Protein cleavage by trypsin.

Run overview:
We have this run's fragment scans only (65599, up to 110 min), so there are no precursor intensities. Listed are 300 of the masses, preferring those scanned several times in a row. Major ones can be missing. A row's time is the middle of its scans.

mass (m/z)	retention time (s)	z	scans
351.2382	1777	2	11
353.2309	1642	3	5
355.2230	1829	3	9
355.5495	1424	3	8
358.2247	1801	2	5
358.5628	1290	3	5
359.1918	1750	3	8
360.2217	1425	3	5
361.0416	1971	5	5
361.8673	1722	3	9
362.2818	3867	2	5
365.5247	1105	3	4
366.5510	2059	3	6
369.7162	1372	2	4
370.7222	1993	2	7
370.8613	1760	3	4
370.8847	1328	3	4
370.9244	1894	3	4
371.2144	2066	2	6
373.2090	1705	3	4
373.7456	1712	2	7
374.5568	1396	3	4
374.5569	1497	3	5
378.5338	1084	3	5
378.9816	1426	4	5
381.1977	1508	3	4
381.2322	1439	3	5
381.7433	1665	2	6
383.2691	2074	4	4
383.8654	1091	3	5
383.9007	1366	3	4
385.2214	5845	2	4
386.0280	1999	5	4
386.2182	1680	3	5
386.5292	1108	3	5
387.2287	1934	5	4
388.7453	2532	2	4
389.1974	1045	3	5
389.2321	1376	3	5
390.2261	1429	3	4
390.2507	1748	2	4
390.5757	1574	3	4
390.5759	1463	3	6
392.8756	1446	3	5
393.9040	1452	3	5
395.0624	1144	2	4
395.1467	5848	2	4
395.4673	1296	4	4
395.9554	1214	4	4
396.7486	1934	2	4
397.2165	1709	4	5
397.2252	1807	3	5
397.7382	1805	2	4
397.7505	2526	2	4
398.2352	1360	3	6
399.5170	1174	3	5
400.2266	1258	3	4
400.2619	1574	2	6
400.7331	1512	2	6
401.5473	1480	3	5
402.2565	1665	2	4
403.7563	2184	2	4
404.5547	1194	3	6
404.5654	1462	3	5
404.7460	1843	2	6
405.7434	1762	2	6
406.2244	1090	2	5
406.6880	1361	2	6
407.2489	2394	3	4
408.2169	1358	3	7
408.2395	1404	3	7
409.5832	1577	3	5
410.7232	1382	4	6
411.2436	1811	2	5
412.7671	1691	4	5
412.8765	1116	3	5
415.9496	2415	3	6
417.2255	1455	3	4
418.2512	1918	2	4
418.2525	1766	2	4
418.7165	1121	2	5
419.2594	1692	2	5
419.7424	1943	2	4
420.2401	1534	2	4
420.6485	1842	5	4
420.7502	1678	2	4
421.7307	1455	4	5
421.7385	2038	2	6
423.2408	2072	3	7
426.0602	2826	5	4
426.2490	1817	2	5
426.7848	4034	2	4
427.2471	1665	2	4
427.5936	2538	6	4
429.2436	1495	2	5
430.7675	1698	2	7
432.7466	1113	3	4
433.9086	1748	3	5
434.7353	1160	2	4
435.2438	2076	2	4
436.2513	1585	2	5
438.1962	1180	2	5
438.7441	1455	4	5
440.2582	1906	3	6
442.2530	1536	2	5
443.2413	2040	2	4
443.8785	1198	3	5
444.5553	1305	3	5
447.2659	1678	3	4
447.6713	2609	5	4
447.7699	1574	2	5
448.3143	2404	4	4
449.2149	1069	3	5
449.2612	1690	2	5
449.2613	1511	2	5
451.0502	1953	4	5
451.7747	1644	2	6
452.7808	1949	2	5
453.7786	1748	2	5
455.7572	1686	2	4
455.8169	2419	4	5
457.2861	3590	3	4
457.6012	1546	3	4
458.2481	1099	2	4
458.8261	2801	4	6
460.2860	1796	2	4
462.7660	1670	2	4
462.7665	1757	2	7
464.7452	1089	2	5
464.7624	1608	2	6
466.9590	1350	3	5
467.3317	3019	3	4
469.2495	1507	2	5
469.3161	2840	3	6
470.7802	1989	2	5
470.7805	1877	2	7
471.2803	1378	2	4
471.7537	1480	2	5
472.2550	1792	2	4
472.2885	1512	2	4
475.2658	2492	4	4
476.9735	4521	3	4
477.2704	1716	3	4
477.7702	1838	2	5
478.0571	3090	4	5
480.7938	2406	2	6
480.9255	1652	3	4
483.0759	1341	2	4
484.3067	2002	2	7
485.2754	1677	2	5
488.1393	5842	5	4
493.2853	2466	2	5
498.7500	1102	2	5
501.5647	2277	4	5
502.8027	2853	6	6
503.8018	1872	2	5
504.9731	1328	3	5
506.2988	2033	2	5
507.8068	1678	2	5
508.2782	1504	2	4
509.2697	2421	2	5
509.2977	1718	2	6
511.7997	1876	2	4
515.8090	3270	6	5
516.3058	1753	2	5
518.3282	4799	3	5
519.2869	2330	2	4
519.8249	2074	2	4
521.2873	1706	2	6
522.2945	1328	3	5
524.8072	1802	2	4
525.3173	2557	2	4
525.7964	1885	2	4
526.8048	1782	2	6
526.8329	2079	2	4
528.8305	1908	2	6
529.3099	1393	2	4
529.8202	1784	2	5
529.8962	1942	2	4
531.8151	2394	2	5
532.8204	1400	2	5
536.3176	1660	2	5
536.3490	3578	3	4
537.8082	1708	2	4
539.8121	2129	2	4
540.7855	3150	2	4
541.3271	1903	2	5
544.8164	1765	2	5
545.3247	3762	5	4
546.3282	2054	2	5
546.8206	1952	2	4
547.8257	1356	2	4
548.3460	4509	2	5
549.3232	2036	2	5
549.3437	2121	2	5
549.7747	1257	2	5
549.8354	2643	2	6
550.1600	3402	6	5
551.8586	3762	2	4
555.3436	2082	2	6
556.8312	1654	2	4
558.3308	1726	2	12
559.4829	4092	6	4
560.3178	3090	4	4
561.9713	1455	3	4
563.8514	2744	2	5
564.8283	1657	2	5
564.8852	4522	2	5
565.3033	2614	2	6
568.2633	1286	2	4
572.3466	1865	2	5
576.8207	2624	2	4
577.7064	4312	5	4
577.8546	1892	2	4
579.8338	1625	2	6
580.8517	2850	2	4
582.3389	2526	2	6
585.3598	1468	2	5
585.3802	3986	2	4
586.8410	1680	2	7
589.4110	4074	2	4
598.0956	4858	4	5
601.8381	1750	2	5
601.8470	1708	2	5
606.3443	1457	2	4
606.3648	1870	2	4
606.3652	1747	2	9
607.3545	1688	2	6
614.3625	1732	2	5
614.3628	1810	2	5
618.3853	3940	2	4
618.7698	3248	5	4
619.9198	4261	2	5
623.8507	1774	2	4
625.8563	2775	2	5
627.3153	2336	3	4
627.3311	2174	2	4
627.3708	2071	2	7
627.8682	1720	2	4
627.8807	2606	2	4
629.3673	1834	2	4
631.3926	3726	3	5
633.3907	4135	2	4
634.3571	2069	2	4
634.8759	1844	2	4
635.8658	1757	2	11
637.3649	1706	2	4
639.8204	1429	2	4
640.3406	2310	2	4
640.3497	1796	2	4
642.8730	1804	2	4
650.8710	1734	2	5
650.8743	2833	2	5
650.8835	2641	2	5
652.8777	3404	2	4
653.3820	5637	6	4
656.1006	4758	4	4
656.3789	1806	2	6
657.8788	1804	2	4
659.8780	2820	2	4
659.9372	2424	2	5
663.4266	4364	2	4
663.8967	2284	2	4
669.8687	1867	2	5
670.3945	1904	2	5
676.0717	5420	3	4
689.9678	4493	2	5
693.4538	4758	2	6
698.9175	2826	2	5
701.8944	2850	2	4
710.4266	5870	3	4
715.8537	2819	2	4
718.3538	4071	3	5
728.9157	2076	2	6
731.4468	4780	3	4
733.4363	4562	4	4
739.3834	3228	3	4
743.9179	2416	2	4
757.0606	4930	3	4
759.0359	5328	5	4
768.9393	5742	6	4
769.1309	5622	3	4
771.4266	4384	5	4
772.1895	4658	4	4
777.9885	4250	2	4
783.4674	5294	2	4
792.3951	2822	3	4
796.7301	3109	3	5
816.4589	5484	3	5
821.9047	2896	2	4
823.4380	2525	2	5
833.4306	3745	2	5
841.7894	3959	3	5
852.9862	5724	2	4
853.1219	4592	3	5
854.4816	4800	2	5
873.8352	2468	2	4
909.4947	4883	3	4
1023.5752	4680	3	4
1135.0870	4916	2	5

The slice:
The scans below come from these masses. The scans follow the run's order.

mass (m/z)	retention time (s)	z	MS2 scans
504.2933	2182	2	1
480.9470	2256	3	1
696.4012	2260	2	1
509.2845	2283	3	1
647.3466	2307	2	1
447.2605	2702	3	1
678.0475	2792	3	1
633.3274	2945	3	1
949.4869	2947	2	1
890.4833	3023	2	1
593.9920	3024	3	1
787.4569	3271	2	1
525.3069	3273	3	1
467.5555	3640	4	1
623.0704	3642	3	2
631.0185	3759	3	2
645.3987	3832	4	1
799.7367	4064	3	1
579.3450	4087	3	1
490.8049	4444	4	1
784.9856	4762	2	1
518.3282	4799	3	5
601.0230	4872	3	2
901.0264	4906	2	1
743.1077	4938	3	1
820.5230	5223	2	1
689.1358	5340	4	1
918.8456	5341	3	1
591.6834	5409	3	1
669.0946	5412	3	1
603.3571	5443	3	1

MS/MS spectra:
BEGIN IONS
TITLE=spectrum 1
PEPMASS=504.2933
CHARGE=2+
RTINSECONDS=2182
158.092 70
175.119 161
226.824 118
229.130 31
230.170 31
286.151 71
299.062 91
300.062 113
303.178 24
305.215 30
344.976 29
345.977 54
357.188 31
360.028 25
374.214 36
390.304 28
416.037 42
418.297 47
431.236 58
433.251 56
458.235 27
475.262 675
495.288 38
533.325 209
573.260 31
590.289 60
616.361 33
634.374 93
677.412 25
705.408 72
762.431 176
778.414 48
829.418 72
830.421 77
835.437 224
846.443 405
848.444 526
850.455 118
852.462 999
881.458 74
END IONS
Top hit: (tmtpro)-LDTAGAR
Probability: 0.99
Peaks accounted for: 158.09 is y1-NH3 | 175.12 is y1 | 229.13 is y2-NH3 | 286.15 is y3-NH3 | 303.18 is y3 | 305.22 is cleaved tag | 357.19 is y4-NH3 | 374.21 is y4 | 390.30 is a1 | 418.30 is b1 | 458.24 is y5-NH3 | 475.26 is y5 | 495.29 is precursor-H2O++ | 533.33 is b2 | 573.26 is y6-NH3 | 590.29 is y6 | 616.36 is b3-H2O | 634.37 is b3 | 677.41 is a4 | 705.41 is b4 | 762.43 is b5

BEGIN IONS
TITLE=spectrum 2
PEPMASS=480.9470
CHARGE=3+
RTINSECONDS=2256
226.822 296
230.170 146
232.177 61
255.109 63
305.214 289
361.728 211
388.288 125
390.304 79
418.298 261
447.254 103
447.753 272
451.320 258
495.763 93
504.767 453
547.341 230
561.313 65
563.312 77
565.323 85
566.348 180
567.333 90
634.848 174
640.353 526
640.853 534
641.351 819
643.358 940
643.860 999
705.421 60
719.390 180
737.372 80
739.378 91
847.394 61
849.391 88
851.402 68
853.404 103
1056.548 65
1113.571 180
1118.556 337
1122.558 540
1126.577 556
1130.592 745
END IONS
Top hit: (tmtpro)-LEGDRDK(tmtpro)
Probability: 0.85
Peaks accounted for: 305.21 is cleaved tag | 361.73 is y3++ | 390.30 is a1 | 418.30 is b1 | 447.75 is y5++ | 451.32 is y1 | 495.76 is b6++ | 547.34 is b2 | 566.35 is y2 | 705.42 is y3-NH3 | 719.39 is b4

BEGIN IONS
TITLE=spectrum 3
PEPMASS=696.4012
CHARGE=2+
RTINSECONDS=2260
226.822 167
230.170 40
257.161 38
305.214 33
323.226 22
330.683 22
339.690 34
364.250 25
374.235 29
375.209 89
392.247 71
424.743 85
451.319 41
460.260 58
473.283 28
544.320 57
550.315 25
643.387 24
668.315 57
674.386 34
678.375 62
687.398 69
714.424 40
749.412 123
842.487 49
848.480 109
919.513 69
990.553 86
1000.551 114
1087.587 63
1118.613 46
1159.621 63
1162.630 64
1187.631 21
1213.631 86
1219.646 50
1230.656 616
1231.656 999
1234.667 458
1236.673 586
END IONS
Top hit: (tmtpro)-SGTQAVAAQVR
Probability: 0.99
Peaks accounted for: 257.16 is y2-NH3 | 305.21 is cleaved tag | 364.25 is a1 | 392.25 is b1 | 473.28 is y4 | 544.32 is y5 | 550.32 is b3 | 643.39 is y6 | 678.38 is b4 | 687.40 is precursor-H2O++ | 714.42 is y7 | 749.41 is b5 | 842.49 is y8 | 848.48 is b6 | 919.51 is b7 | 990.55 is b8 | 1000.55 is y10 | 1118.61 is b9

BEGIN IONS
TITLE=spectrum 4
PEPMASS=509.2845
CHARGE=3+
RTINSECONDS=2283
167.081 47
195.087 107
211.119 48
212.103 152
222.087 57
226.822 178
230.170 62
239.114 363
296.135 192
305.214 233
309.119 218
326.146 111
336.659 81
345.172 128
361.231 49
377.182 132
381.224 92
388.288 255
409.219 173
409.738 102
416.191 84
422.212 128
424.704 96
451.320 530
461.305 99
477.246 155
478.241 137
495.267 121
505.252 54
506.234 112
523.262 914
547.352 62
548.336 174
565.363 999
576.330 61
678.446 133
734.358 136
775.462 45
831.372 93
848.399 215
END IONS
Top hit: THGLNPNNLNK(tmtpro)
Probability: 0.99
Peaks accounted for: 195.09 is int. HG | 211.12 is a2 | 212.10 is int. NP | 239.11 is b2 | 296.14 is b3 | 305.21 is cleaved tag | 326.15 is int. NPN | 381.22 is a4 | 409.22 is b4 | 416.19 is b8-NH3++ | 422.21 is int. HGLN | 424.70 is b8++ | 451.32 is y1 | 495.27 is a5 | 505.25 is b5-H2O | 506.23 is b5-NH3 | 523.26 is b5 | 547.35 is y2-H2O | 548.34 is y2-NH3 | 565.36 is y2 | 678.45 is y3 | 734.36 is b7 | 775.46 is y4-NH3 | 831.37 is b8-NH3 | 848.40 is b8

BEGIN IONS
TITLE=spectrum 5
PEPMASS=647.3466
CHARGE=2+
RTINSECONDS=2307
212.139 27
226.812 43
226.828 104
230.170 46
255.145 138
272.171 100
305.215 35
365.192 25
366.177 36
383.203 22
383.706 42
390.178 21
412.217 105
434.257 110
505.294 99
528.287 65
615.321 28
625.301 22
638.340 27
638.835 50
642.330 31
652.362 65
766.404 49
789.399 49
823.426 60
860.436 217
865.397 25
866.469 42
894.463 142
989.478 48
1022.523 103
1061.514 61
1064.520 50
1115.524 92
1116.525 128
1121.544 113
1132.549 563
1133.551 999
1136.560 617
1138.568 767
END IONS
Top hit: (tmtpro)-EAFNGAQPR
Probability: 0.99
Peaks accounted for: 255.15 is y2-NH3 | 272.17 is y2 | 305.22 is cleaved tag | 383.20 is y3-NH3 | 390.18 is int. AFNG | 434.26 is b1 | 505.29 is b2 | 528.29 is y5 | 625.30 is y6-NH3 | 638.34 is precursor-H2O++ | 638.84 is precursor-NH3++ | 642.33 is y6 | 652.36 is b3 | 766.40 is b4 | 789.40 is y7 | 823.43 is b5 | 860.44 is y8 | 866.47 is a6 | 894.46 is b6 | 1022.52 is b7

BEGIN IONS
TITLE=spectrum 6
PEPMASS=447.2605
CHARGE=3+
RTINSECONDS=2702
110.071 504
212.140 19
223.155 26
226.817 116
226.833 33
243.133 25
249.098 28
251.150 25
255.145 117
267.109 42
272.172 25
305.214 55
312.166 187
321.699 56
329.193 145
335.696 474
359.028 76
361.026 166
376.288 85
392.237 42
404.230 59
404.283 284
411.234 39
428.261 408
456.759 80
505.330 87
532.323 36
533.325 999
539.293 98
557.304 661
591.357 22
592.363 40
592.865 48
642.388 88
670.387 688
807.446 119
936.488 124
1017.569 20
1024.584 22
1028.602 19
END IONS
Top hit: (tmtpro)-VEHIEVGPR
Probability: 0.99
Peaks accounted for: 110.07 is H immonium | 223.16 is int. HI-CO | 243.13 is int. IE | 249.10 is int. EH-H2O | 251.15 is int. HI | 255.15 is y2-NH3 | 267.11 is int. EH | 272.17 is y2 | 305.21 is cleaved tag | 312.17 is y3-NH3 | 329.19 is y3 | 335.70 is b3++ | 376.29 is a1 | 392.24 is b4++ | 404.23 is y7++ | 404.28 is b1 | 411.23 is y4-NH3 | 428.26 is y4 | 456.76 is b5++ | 505.33 is a2 | 533.33 is b2 | 539.29 is y5-H2O | 557.30 is y5 | 642.39 is a3 | 670.39 is b3 | 807.45 is y7 | 936.49 is y8

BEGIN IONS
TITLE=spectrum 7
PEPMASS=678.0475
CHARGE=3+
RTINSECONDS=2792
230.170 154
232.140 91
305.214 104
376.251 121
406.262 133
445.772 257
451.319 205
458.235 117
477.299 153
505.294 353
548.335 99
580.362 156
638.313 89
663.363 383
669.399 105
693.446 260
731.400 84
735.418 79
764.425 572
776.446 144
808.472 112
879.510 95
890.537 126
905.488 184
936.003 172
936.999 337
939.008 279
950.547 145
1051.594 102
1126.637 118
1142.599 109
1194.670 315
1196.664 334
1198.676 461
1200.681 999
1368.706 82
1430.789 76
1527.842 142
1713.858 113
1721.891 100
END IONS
Top hit: (tmtpro)-AEPPTNLDK(tmtpro)PEGR
Probability: 0.99
Peaks accounted for: 232.14 is y2 | 305.21 is cleaved tag | 376.25 is b1 | 445.77 is y5++ | 458.24 is y4 | 477.30 is a2 | 505.29 is b2 | 638.31 is int. PPTNLD | 764.43 is y11++ | 890.54 is y5 | 1142.60 is b8 | 1430.79 is y10 | 1527.84 is y11

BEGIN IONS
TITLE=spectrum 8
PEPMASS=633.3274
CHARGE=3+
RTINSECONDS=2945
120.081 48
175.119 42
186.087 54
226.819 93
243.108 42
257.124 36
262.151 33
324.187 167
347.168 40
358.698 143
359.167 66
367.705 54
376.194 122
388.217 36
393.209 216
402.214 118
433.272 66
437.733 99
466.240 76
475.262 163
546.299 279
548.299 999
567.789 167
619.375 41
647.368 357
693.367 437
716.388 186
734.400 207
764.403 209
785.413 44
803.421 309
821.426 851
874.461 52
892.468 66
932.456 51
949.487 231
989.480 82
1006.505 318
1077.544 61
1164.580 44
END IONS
Top hit: (tmtpro)-GADVSSAGQGAFAVNSR
Probability: 0.99
Peaks accounted for: 120.08 is F immonium | 175.12 is y1 | 186.09 is int. GQ | 243.11 is int. GQG | 257.12 is int. AGQ | 262.15 is y2 | 347.17 is int. GAFA | 359.17 is y3-NH3 | 376.19 is y3 | 402.21 is y8-H2O++ | 433.27 is b2 | 466.24 is y9-H2O++ | 475.26 is y4 | 546.30 is y5 | 548.30 is b3 | 619.38 is a4 | 647.37 is b4 | 693.37 is y6 | 716.39 is b5-H2O | 734.40 is b5 | 764.40 is y7 | 803.42 is b6-H2O | 821.43 is b6 | 874.46 is b7-H2O | 892.47 is b7 | 932.46 is y9-NH3 | 949.49 is b8 | 989.48 is y10-NH3 | 1006.51 is y10 | 1077.54 is b9 | 1164.58 is y12

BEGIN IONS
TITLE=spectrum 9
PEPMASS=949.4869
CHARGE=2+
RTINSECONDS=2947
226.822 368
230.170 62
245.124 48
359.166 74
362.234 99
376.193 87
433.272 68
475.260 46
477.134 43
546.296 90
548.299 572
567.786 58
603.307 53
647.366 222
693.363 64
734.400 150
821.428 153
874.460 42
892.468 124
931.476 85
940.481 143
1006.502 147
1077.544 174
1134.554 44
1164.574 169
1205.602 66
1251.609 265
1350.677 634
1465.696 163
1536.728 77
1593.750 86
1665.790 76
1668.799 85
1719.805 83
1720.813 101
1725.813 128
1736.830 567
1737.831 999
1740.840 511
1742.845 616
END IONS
The same neutral mass as scan 8, in a different charge state and at about the same time. Shared peaks include scan 8's b7, b9, y3, y4, y5, y6, y10 and y12.
Top hit: (tmtpro)-GADVSSAGQGAFAVNSR
Probability: 0.99
Peaks accounted for: 245.12 is y2-NH3 | 359.17 is y3-NH3 | 362.23 is b1 | 376.19 is y3 | 433.27 is b2 | 475.26 is y4 | 546.30 is y5 | 548.30 is b3 | 647.37 is b4 | 693.36 is y6 | 734.40 is b5 | 821.43 is b6 | 874.46 is b7-H2O | 892.47 is b7 | 931.48 is b8-H2O | 940.48 is precursor-H2O++ | 1006.50 is y10 | 1077.54 is b9 | 1134.55 is b10 | 1164.57 is y12 | 1205.60 is b11 | 1251.61 is y13 | 1350.68 is y14 | 1465.70 is y15 | 1536.73 is y16

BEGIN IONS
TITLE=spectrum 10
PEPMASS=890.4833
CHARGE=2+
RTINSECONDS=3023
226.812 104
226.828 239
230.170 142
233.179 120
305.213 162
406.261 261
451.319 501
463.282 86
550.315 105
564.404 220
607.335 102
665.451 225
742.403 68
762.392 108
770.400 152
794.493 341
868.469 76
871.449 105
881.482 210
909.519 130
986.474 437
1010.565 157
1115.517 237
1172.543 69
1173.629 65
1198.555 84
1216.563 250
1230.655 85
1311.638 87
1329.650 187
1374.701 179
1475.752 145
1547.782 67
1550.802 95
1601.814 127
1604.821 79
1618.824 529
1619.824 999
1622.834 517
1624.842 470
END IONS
Top hit: (tmtpro)-TGSGYTDETLK(tmtpro)
Probability: 0.99
Peaks accounted for: 305.21 is cleaved tag | 406.26 is b1 | 451.32 is y1 | 463.28 is b2 | 550.32 is b3 | 564.40 is y2 | 607.34 is b4 | 665.45 is y3 | 742.40 is a5 | 770.40 is b5 | 794.49 is y4 | 871.45 is b6 | 881.48 is precursor-H2O++ | 909.52 is y5 | 986.47 is b7 | 1010.57 is y6 | 1115.52 is b8 | 1173.63 is y7 | 1198.56 is b9-H2O | 1216.56 is b9 | 1230.66 is y8 | 1311.64 is b10-H2O | 1329.65 is b10 | 1374.70 is y10

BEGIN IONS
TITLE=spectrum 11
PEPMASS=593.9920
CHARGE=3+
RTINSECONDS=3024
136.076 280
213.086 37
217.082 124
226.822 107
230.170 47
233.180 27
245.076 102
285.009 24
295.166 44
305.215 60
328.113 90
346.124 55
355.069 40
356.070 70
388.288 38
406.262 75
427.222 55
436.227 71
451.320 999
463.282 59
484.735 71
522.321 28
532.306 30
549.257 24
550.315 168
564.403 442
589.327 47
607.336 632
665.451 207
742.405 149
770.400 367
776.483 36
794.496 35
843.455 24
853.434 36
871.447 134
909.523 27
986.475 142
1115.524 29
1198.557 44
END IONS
The same neutral mass as scan 10, in a different charge state and at about the same time. The peaks in common include scan 10's b6, b7, b8, y1, y2, y3, y4 and y5.
Top hit: (tmtpro)-TGSGYTDETLK(tmtpro)
Probability: 0.99
Peaks accounted for: 136.08 is Y immonium | 217.08 is int. TD | 245.08 is int. DE | 305.22 is cleaved tag | 328.11 is int. TDE-H2O | 346.12 is int. TDE | 406.26 is b1 | 451.32 is y1 | 463.28 is b2 | 522.32 is a3 | 532.31 is b3-H2O | 550.32 is b3 | 564.40 is y2 | 589.33 is b4-H2O | 607.34 is b4 | 665.45 is y3 | 742.41 is a5 | 770.40 is b5 | 776.48 is y4-H2O | 794.50 is y4 | 843.46 is a6 | 853.43 is b6-H2O | 871.45 is b6 | 909.52 is y5 | 986.48 is b7 | 1115.52 is b8 | 1198.56 is b9-H2O

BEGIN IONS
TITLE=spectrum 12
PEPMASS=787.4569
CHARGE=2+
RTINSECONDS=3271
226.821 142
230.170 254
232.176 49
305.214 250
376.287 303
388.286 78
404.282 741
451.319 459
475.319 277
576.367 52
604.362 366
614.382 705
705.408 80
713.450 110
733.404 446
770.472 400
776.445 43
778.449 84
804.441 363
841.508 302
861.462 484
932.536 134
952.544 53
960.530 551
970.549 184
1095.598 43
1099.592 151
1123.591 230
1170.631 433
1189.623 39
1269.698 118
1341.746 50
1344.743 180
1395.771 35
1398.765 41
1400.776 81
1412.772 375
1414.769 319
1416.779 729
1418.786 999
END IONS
Top hit: (tmtpro)-VAEEAGVYK(tmtpro)
Probability: 0.99
Peaks accounted for: 305.21 is cleaved tag | 376.29 is a1 | 404.28 is b1 | 451.32 is y1 | 475.32 is b2 | 576.37 is a3 | 604.36 is b3 | 614.38 is y2 | 705.41 is a4 | 713.45 is y3 | 733.40 is b4 | 770.47 is y4 | 776.45 is a5 | 778.45 is precursor-H2O++ | 804.44 is b5 | 841.51 is y5 | 861.46 is b6 | 932.54 is a7 | 952.54 is y6-H2O | 960.53 is b7 | 970.55 is y6 | 1095.60 is a8 | 1099.59 is y7 | 1123.59 is b8 | 1170.63 is y8

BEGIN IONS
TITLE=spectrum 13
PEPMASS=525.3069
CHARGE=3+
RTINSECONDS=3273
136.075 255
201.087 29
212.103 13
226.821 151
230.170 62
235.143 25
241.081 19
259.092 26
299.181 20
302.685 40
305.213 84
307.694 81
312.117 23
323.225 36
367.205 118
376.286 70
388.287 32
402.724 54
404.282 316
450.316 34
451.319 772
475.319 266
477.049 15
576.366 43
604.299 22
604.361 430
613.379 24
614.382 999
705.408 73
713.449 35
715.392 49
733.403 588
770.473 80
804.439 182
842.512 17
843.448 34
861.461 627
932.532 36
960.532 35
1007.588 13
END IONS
The same neutral mass as scan 12, in a different charge state and at about the same time. Shared peaks include that scan's b4, b5, b6, b7, y1, y2, y3 and y4.
Top hit: (tmtpro)-VAEEAGVYK(tmtpro)
Probability: 0.99
Peaks accounted for: 136.08 is Y immonium | 201.09 is int. AE | 241.08 is int. EE-H2O | 259.09 is int. EE | 299.18 is y2-NH3++ | 305.21 is cleaved tag | 307.69 is y2++ | 367.21 is y7+++ | 376.29 is a1 | 404.28 is b1 | 451.32 is y1 | 475.32 is b2 | 576.37 is a3 | 604.36 is b3 | 614.38 is y2 | 705.41 is a4 | 713.45 is y3 | 715.39 is b4-H2O | 733.40 is b4 | 770.47 is y4 | 804.44 is b5 | 843.45 is b6-H2O | 861.46 is b6 | 932.53 is a7 | 960.53 is b7

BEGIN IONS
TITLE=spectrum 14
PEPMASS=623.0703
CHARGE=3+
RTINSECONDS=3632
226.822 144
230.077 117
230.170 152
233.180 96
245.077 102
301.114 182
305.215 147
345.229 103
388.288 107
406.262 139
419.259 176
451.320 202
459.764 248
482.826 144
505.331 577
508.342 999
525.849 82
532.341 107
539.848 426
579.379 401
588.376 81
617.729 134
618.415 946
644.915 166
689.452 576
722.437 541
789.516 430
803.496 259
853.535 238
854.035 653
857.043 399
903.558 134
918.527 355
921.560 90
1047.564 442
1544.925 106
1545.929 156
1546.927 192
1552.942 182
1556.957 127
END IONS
Top hit: (tmtpro)-NLK(tmtpro)NPLAGK(tmtpro)
Probability: 0.99
Peaks accounted for: 305.22 is cleaved tag | 419.26 is b1 | 451.32 is y1 | 482.83 is b3++ | 508.34 is y2 | 532.34 is b2 | 539.85 is b4++ | 579.38 is y3 | 588.38 is b5++ | 644.92 is b6++ | 789.52 is y5 | 903.56 is y6
Likely also present: (tmtpro)-TVLANDEVVDGK(tmtpro), 3+, precursor 623.36. Ions: 505.33 is b2 | 618.42 is b3 | 689.45 is b4 | 722.44 is y4 | 803.50 is b5 | 918.53 is b6 | 1047.56 is b7

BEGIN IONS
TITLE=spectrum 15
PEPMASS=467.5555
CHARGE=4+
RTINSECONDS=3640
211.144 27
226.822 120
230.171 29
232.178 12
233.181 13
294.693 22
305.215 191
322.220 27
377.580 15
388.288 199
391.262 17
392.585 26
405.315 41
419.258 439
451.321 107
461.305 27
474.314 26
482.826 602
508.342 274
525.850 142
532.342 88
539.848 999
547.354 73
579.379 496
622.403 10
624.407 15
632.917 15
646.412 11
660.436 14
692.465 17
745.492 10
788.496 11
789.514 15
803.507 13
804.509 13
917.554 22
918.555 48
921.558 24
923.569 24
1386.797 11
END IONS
The same neutral mass as scan 14, in a different charge state and at about the same time. Recurring here: that scan's b1, b2, b3++, b4++, y1, y2, y3 and y5.
Top hit: (tmtpro)-NLK(tmtpro)NPLAGK(tmtpro)
Probability: 0.99
Peaks accounted for: 211.14 is int. PL | 305.22 is cleaved tag | 391.26 is a1 | 419.26 is b1 | 451.32 is y1 | 474.31 is b3-NH3++ | 482.83 is b3++ | 508.34 is y2 | 532.34 is b2 | 539.85 is b4++ | 547.35 is int. K(tmtpro)N | 579.38 is y3 | 660.44 is int. LK(tmtpro)N | 692.47 is y4 | 789.51 is y5

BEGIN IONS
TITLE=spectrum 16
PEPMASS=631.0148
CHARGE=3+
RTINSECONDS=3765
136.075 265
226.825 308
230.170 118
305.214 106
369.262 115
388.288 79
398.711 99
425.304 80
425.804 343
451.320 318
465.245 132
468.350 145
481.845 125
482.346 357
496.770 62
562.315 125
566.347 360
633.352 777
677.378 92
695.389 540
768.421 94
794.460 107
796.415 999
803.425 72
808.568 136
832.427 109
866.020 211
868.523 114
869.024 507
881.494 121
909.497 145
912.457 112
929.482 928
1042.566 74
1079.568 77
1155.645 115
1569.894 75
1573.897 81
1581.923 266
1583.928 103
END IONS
Top hit: (tmtpro)-AEGAYLTSVEDK(tmtpro)
Probability: 0.99
Peaks accounted for: 136.08 is Y immonium | 305.21 is cleaved tag | 451.32 is y1 | 562.32 is b3 | 566.35 is y2 | 633.35 is b4 | 677.38 is y3-H2O | 695.39 is y3 | 768.42 is a5 | 794.46 is y4 | 796.42 is b5 | 881.49 is y5 | 909.50 is b6 | 1079.57 is b8-H2O

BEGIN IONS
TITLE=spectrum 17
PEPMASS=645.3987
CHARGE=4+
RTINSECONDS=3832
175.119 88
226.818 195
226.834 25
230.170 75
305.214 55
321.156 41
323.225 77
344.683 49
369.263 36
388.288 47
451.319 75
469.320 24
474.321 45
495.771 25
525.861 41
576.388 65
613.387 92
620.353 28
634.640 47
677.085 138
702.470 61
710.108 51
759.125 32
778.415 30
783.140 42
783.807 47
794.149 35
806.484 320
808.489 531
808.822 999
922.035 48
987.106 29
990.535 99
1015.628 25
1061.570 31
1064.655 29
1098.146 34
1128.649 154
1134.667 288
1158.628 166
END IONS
Top hit: (tmtpro)-K(tmtpro)VTLTLRPAPANTGVIYR
Probability: 0.99
Peaks accounted for: 175.12 is y1 | 305.21 is cleaved tag | 321.16 is y2-NH3 | 369.26 is b1++ | 469.32 is b3++ | 474.32 is b7+++ | 495.77 is y9++ | 525.86 is b4++ | 576.39 is b5++ | 677.09 is b14+++ | 702.47 is b7-NH3++ | 710.11 is b15+++ | 990.54 is y9 | 1061.57 is y10 | 1064.66 is b15++ | 1158.63 is y11

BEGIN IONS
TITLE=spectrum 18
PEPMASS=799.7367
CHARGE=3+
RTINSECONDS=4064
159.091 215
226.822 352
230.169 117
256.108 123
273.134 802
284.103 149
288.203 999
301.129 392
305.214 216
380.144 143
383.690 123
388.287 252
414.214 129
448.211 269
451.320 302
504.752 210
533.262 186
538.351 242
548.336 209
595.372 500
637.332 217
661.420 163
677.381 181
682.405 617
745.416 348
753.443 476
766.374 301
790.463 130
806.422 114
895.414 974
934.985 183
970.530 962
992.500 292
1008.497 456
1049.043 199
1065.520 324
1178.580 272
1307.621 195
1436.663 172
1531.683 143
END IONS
Top hit: (tmtpro)-NSMEELGSTYDIASGSK(tmtpro)
Probability: 0.90
Peaks accounted for: 305.21 is cleaved tag | 380.14 is int. TYD | 451.32 is y1 | 538.35 is y2 | 595.37 is y3 | 637.33 is b3 | 682.41 is y4 | 753.44 is y5 | 766.37 is b4 | 895.41 is b5 | 1008.50 is b6 | 1065.52 is b7 | 1531.68 is b11

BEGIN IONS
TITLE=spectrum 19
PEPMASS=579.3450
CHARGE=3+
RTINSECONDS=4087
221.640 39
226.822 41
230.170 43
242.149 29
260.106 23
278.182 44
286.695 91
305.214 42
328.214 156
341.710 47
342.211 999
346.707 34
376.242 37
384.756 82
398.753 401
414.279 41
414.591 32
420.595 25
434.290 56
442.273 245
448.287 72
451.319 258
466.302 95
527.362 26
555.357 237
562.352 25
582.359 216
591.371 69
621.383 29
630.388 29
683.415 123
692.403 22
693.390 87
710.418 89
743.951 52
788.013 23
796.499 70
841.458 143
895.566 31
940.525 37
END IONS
Top hit: (tmtpro)-HLQLVMQMK(tmtpro)
Probability: 0.99
Peaks accounted for: 221.64 is b1++ | 242.15 is int. LQ | 260.11 is int. MQ | 278.18 is b2++ | 305.21 is cleaved tag | 342.21 is b3++ | 398.75 is b4++ | 414.28 is a1 | 434.29 is y1-NH3 | 442.27 is b1 | 448.29 is b5++ | 451.32 is y1 | 527.36 is a2 | 555.36 is b2 | 582.36 is y2 | 683.42 is b3 | 692.40 is y3-H2O | 693.39 is y3-NH3 | 710.42 is y3 | 796.50 is b4 | 841.46 is y4 | 895.57 is b5 | 940.53 is y5

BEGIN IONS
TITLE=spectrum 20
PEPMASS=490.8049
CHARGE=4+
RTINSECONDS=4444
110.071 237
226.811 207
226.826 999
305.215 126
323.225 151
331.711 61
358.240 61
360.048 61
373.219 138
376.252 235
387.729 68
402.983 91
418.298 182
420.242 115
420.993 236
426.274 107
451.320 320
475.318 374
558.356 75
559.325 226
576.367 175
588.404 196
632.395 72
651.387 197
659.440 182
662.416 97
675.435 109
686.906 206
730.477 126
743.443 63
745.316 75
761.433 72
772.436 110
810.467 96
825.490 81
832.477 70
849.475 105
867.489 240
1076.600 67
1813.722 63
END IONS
Top hit: (tmtpro)-AVIAAIHEFK(tmtpro)PR
Probability: 0.99
Peaks accounted for: 110.07 is H immonium | 305.22 is cleaved tag | 373.22 is y6+++ | 376.25 is b1 | 426.27 is y4++ | 475.32 is b2 | 559.33 is y6++ | 588.40 is b3 | 651.39 is y8++ | 659.44 is b4 | 686.91 is y9++ | 730.48 is b5 | 743.44 is y10++

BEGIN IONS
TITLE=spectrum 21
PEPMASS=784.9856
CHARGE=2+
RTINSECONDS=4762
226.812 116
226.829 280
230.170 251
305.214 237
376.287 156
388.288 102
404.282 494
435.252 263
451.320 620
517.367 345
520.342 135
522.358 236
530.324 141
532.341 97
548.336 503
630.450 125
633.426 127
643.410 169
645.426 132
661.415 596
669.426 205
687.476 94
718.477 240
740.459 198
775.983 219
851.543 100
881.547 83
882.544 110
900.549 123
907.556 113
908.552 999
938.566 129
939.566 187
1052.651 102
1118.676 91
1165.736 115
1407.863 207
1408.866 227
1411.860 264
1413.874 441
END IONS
Top hit: unidentified

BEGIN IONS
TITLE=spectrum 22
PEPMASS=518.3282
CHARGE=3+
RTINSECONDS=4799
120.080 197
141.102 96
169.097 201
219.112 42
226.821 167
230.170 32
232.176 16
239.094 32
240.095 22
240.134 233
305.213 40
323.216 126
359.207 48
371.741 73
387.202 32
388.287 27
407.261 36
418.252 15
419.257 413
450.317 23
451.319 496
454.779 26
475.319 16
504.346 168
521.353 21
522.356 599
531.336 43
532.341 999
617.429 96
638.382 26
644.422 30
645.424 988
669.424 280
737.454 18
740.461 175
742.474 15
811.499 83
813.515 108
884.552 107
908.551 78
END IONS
Top hit: (tmtpro)-NLLPAAFAK(tmtpro)
Probability: 0.99
Peaks accounted for: 120.08 is F immonium | 141.10 is int. PA-CO | 169.10 is int. PA | 219.11 is int. AF | 240.13 is int. PAA | 305.21 is cleaved tag | 387.20 is int. PAAF | 419.26 is b1 | 451.32 is y1 | 454.78 is y6++ | 504.35 is a2 | 522.36 is y2 | 532.34 is b2 | 617.43 is a3 | 645.42 is b3 | 669.42 is y3 | 740.46 is y4 | 742.47 is b4 | 811.50 is y5 | 813.52 is b5 | 884.55 is b6 | 908.55 is y6

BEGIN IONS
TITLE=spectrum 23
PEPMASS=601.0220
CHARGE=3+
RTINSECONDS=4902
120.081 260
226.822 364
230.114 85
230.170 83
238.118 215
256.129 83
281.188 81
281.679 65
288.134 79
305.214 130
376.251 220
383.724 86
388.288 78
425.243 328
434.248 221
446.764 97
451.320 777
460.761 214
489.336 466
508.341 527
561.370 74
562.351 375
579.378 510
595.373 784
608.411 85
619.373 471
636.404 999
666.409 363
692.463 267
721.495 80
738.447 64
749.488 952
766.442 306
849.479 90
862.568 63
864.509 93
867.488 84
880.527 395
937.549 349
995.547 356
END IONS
Top hit: (tmtpro)-AIFLMGPTASGK(tmtpro)
Probability: 0.99
Peaks accounted for: 120.08 is F immonium | 238.12 is int. GPT-H2O | 256.13 is int. GPT | 305.21 is cleaved tag | 376.25 is b1 | 451.32 is y1 | 489.34 is b2 | 508.34 is y2 | 595.37 is y3 | 608.41 is a3 | 636.40 is b3 | 666.41 is y4 | 721.50 is a4 | 749.49 is b4 | 864.51 is y6 | 880.53 is b5 | 937.55 is b6

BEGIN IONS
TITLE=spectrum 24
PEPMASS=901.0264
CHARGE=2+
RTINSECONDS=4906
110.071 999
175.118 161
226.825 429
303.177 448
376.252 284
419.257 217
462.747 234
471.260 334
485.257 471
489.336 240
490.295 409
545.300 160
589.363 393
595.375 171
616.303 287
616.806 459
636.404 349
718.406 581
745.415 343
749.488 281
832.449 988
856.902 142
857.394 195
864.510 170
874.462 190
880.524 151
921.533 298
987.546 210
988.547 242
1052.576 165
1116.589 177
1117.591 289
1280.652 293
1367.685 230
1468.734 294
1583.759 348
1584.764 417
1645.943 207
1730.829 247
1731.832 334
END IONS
Same neutral mass as scan 23, at another charge and at about the same time. Recurring here: that scan's b1, b2, b3, b4, b5, y3 and y6.
Top hit: (tmtpro)-AIFLMGPTASGK(tmtpro)
Probability: 0.99
Peaks accounted for: 376.25 is b1 | 489.34 is b2 | 595.38 is y3 | 636.40 is b3 | 749.49 is b4 | 864.51 is y6 | 880.52 is b5 | 921.53 is y7 | 1052.58 is y8
Likely also present: (tmtpro)-NAVENHFDTSYELESLLEQR, 3+, precursor 900.11. Ions: 175.12 is y1 | 303.18 is y2 | 490.30 is b2 | 589.36 is b3 | 718.41 is b4 | 745.42 is y6 | 832.45 is b5 | 874.46 is y7 | 987.55 is y8 | 1116.59 is y9

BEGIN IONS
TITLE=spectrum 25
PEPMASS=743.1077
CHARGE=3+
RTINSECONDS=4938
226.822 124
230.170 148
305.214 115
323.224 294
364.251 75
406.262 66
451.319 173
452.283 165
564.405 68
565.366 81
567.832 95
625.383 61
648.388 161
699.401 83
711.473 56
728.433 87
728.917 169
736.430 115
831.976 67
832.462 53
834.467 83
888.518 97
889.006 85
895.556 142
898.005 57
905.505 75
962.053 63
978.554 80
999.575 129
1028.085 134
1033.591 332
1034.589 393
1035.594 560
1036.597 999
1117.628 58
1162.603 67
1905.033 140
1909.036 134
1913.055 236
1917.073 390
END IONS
Top hit: (tmtpro)-FLGNLERPTPSFLK(tmtpro)
Probability: 0.99
Peaks accounted for: 305.21 is cleaved tag | 451.32 is y1 | 452.28 is b1 | 564.41 is y2 | 565.37 is b2 | 567.83 is b7++ | 625.38 is y8++ | 711.47 is y3 | 736.43 is b4 | 831.98 is y12++ | 832.46 is b12++ | 888.52 is y13++ | 889.01 is b13++ | 895.56 is y5 | 978.55 is b6 | 1117.63 is b7-NH3

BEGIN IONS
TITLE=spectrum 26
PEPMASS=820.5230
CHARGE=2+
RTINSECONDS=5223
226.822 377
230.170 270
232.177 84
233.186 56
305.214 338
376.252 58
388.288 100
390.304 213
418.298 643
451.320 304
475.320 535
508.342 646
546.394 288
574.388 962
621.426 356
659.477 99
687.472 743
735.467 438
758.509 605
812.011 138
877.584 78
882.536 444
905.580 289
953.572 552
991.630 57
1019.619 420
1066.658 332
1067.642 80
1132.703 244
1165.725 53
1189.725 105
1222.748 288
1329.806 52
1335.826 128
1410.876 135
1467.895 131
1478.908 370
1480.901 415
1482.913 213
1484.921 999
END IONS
Top hit: (tmtpro)-LGVIAFNLGK(tmtpro)
Probability: 0.99
Peaks accounted for: 305.21 is cleaved tag | 390.30 is a1 | 418.30 is b1 | 451.32 is y1 | 475.32 is b2 | 508.34 is y2 | 546.39 is a3 | 574.39 is b3 | 621.43 is y3 | 659.48 is a4 | 687.47 is b4 | 735.47 is y4 | 758.51 is b5 | 812.01 is precursor-NH3++ | 877.58 is a6 | 882.54 is y5 | 905.58 is b6 | 953.57 is y6 | 991.63 is a7 | 1019.62 is b7 | 1066.66 is y7 | 1132.70 is b8 | 1165.73 is y8 | 1189.73 is b9 | 1222.75 is y9

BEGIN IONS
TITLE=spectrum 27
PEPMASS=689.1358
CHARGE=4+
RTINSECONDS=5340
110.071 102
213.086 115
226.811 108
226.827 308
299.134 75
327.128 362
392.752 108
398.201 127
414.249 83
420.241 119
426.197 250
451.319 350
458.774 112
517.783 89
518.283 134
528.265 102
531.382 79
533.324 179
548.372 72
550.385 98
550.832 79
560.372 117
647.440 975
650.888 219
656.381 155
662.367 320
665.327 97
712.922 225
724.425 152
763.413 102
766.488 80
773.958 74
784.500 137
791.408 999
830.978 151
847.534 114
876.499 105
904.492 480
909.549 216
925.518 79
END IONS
Top hit: (tmtpro)-DLEEIPDNVIADLDIHPVK(tmtpro)
Probability: 0.99
Peaks accounted for: 110.07 is H immonium | 213.09 is int. PD | 327.13 is int. PDN | 392.75 is y4++ | 414.25 is y8+++ | 420.24 is b1 | 426.20 is int. PDNV | 451.32 is y1 | 533.32 is b2 | 550.39 is y2 | 647.44 is y3 | 656.38 is y9++ | 662.37 is b3 | 712.92 is y10++ | 763.41 is a4 | 766.49 is y4-H2O | 784.50 is y4 | 791.41 is b4 | 876.50 is a5 | 904.49 is b5 | 925.52 is y14++

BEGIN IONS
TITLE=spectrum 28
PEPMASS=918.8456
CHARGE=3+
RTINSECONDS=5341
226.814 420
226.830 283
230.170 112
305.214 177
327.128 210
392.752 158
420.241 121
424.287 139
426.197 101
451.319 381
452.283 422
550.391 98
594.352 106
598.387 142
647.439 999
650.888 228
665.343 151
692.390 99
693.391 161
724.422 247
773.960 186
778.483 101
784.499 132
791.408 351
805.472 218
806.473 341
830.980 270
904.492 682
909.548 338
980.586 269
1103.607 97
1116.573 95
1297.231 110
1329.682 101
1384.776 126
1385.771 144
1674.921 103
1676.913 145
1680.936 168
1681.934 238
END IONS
Top hit: (tmtpro)-DLEEIPDNVIADLDIHPVK(tmtpro) via the M+1 peak
Probability: 0.99
Peaks accounted for: 305.21 is cleaved tag | 327.13 is int. PDN | 392.75 is y4++ | 420.24 is b1 | 426.20 is int. PDNV | 451.32 is y1 | 550.39 is y2 | 647.44 is y3 | 784.50 is y4 | 791.41 is b4 | 904.49 is b5 | 1116.57 is b7 | 1329.68 is b9

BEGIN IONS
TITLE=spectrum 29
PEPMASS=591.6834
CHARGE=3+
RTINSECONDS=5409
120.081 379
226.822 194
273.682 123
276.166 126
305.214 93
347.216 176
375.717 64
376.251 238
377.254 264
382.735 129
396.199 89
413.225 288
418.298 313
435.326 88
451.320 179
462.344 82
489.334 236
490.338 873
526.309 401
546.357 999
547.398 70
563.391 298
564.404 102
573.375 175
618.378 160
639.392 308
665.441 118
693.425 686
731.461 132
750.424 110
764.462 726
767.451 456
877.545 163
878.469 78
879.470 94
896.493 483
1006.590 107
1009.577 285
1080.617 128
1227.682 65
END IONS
Top hit: (tmtpro)-LQFALEQLLHTR
Probability: 0.99
Peaks accounted for: 120.08 is F immonium | 276.17 is y2 | 305.21 is cleaved tag | 375.72 is y6-NH3++ | 396.20 is y3-NH3 | 413.23 is y3 | 418.30 is b1 | 526.31 is y4 | 546.36 is b2 | 639.39 is y5 | 693.43 is b3 | 750.42 is y6-NH3 | 764.46 is b4 | 767.45 is y6 | 877.55 is b5 | 879.47 is y7-NH3 | 896.49 is y7 | 1006.59 is b6 | 1009.58 is y8 | 1080.62 is y9 | 1227.68 is y10

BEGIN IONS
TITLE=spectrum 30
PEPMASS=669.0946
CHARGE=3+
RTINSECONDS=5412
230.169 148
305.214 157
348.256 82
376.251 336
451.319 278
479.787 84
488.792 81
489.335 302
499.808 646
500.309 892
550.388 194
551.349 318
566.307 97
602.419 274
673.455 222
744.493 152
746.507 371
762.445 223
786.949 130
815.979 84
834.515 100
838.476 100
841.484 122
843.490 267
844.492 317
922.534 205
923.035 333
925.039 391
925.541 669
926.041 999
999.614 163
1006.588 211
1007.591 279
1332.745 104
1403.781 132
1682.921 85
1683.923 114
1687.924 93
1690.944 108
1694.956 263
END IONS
Top hit: (tmtpro)-FVPNITIGIPVVK(tmtpro)
Probability: 0.90
Peaks accounted for: 305.21 is cleaved tag | 451.32 is y1 | 550.39 is y2 | 551.35 is b2 | 746.51 is y4 | 762.45 is b4
Likely also present: (tmtpro)-ALLAAFDFPFRK(tmtpro), 3+, precursor 668.74. Ions: 489.34 is b2 | 602.42 is b3 | 673.46 is b4 | 744.49 is b5 | 1006.59 is b7

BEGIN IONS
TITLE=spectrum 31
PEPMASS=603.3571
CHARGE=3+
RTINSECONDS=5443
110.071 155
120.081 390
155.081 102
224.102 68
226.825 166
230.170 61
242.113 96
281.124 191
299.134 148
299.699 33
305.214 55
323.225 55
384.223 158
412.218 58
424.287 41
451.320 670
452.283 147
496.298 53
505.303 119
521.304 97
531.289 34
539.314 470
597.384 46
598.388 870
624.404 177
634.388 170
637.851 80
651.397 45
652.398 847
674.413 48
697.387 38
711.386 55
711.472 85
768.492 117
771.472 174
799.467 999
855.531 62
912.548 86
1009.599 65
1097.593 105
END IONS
Top hit: (tmtpro)-FSIFPGSGLFK(tmtpro)
Probability: 0.99
Peaks accounted for: 120.08 is F immonium | 155.08 is int. PG | 224.10 is int. PGS-H2O | 242.11 is int. PGS | 299.13 is int. PGSG | 299.70 is y2++ | 305.21 is cleaved tag | 412.22 is int. PGSGL | 424.29 is a1 | 451.32 is y1 | 452.28 is b1 | 496.30 is y7-H2O++ | 505.30 is y7++ | 521.30 is b2-H2O | 539.31 is b2 | 598.39 is y2 | 624.40 is a3 | 634.39 is b3-H2O | 652.40 is b3 | 711.47 is y3 | 768.49 is y4 | 771.47 is a4 | 799.47 is b4 | 855.53 is y5 | 912.55 is y6 | 1009.60 is y7 | 1097.59 is b8

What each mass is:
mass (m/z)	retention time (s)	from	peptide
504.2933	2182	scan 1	(tmtpro)-LDTAGAR
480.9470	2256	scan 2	(tmtpro)-LEGDRDK(tmtpro)
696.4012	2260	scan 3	(tmtpro)-SGTQAVAAQVR
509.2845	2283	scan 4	THGLNPNNLNK(tmtpro)
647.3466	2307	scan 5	(tmtpro)-EAFNGAQPR
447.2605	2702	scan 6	(tmtpro)-VEHIEVGPR
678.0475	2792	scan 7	(tmtpro)-AEPPTNLDK(tmtpro)PEGR
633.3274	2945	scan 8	(tmtpro)-GADVSSAGQGAFAVNSR
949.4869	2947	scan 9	(tmtpro)-GADVSSAGQGAFAVNSR
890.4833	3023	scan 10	(tmtpro)-TGSGYTDETLK(tmtpro)
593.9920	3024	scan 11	(tmtpro)-TGSGYTDETLK(tmtpro)
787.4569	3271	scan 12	(tmtpro)-VAEEAGVYK(tmtpro)
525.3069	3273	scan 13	(tmtpro)-VAEEAGVYK(tmtpro)
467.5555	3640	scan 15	(tmtpro)-NLK(tmtpro)NPLAGK(tmtpro)
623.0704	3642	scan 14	(tmtpro)-NLK(tmtpro)NPLAGK(tmtpro)
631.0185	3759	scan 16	(tmtpro)-AEGAYLTSVEDK(tmtpro)
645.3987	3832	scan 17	(tmtpro)-K(tmtpro)VTLTLRPAPANTGVIYR
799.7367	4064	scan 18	(tmtpro)-NSMEELGSTYDIASGSK(tmtpro)
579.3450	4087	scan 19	(tmtpro)-HLQLVMQMK(tmtpro)
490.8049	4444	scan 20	(tmtpro)-AVIAAIHEFK(tmtpro)PR
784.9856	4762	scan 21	unknown
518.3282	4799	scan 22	(tmtpro)-NLLPAAFAK(tmtpro)
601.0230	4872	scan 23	(tmtpro)-AIFLMGPTASGK(tmtpro)
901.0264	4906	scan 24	(tmtpro)-AIFLMGPTASGK(tmtpro)
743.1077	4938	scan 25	(tmtpro)-FLGNLERPTPSFLK(tmtpro)
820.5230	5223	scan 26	(tmtpro)-LGVIAFNLGK(tmtpro)
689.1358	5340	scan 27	(tmtpro)-DLEEIPDNVIADLDIHPVK(tmtpro)
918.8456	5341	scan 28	(tmtpro)-DLEEIPDNVIADLDIHPVK(tmtpro) via the M+1 peak
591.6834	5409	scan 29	(tmtpro)-LQFALEQLLHTR
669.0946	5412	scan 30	(tmtpro)-FVPNITIGIPVVK(tmtpro)
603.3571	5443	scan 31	(tmtpro)-FSIFPGSGLFK(tmtpro)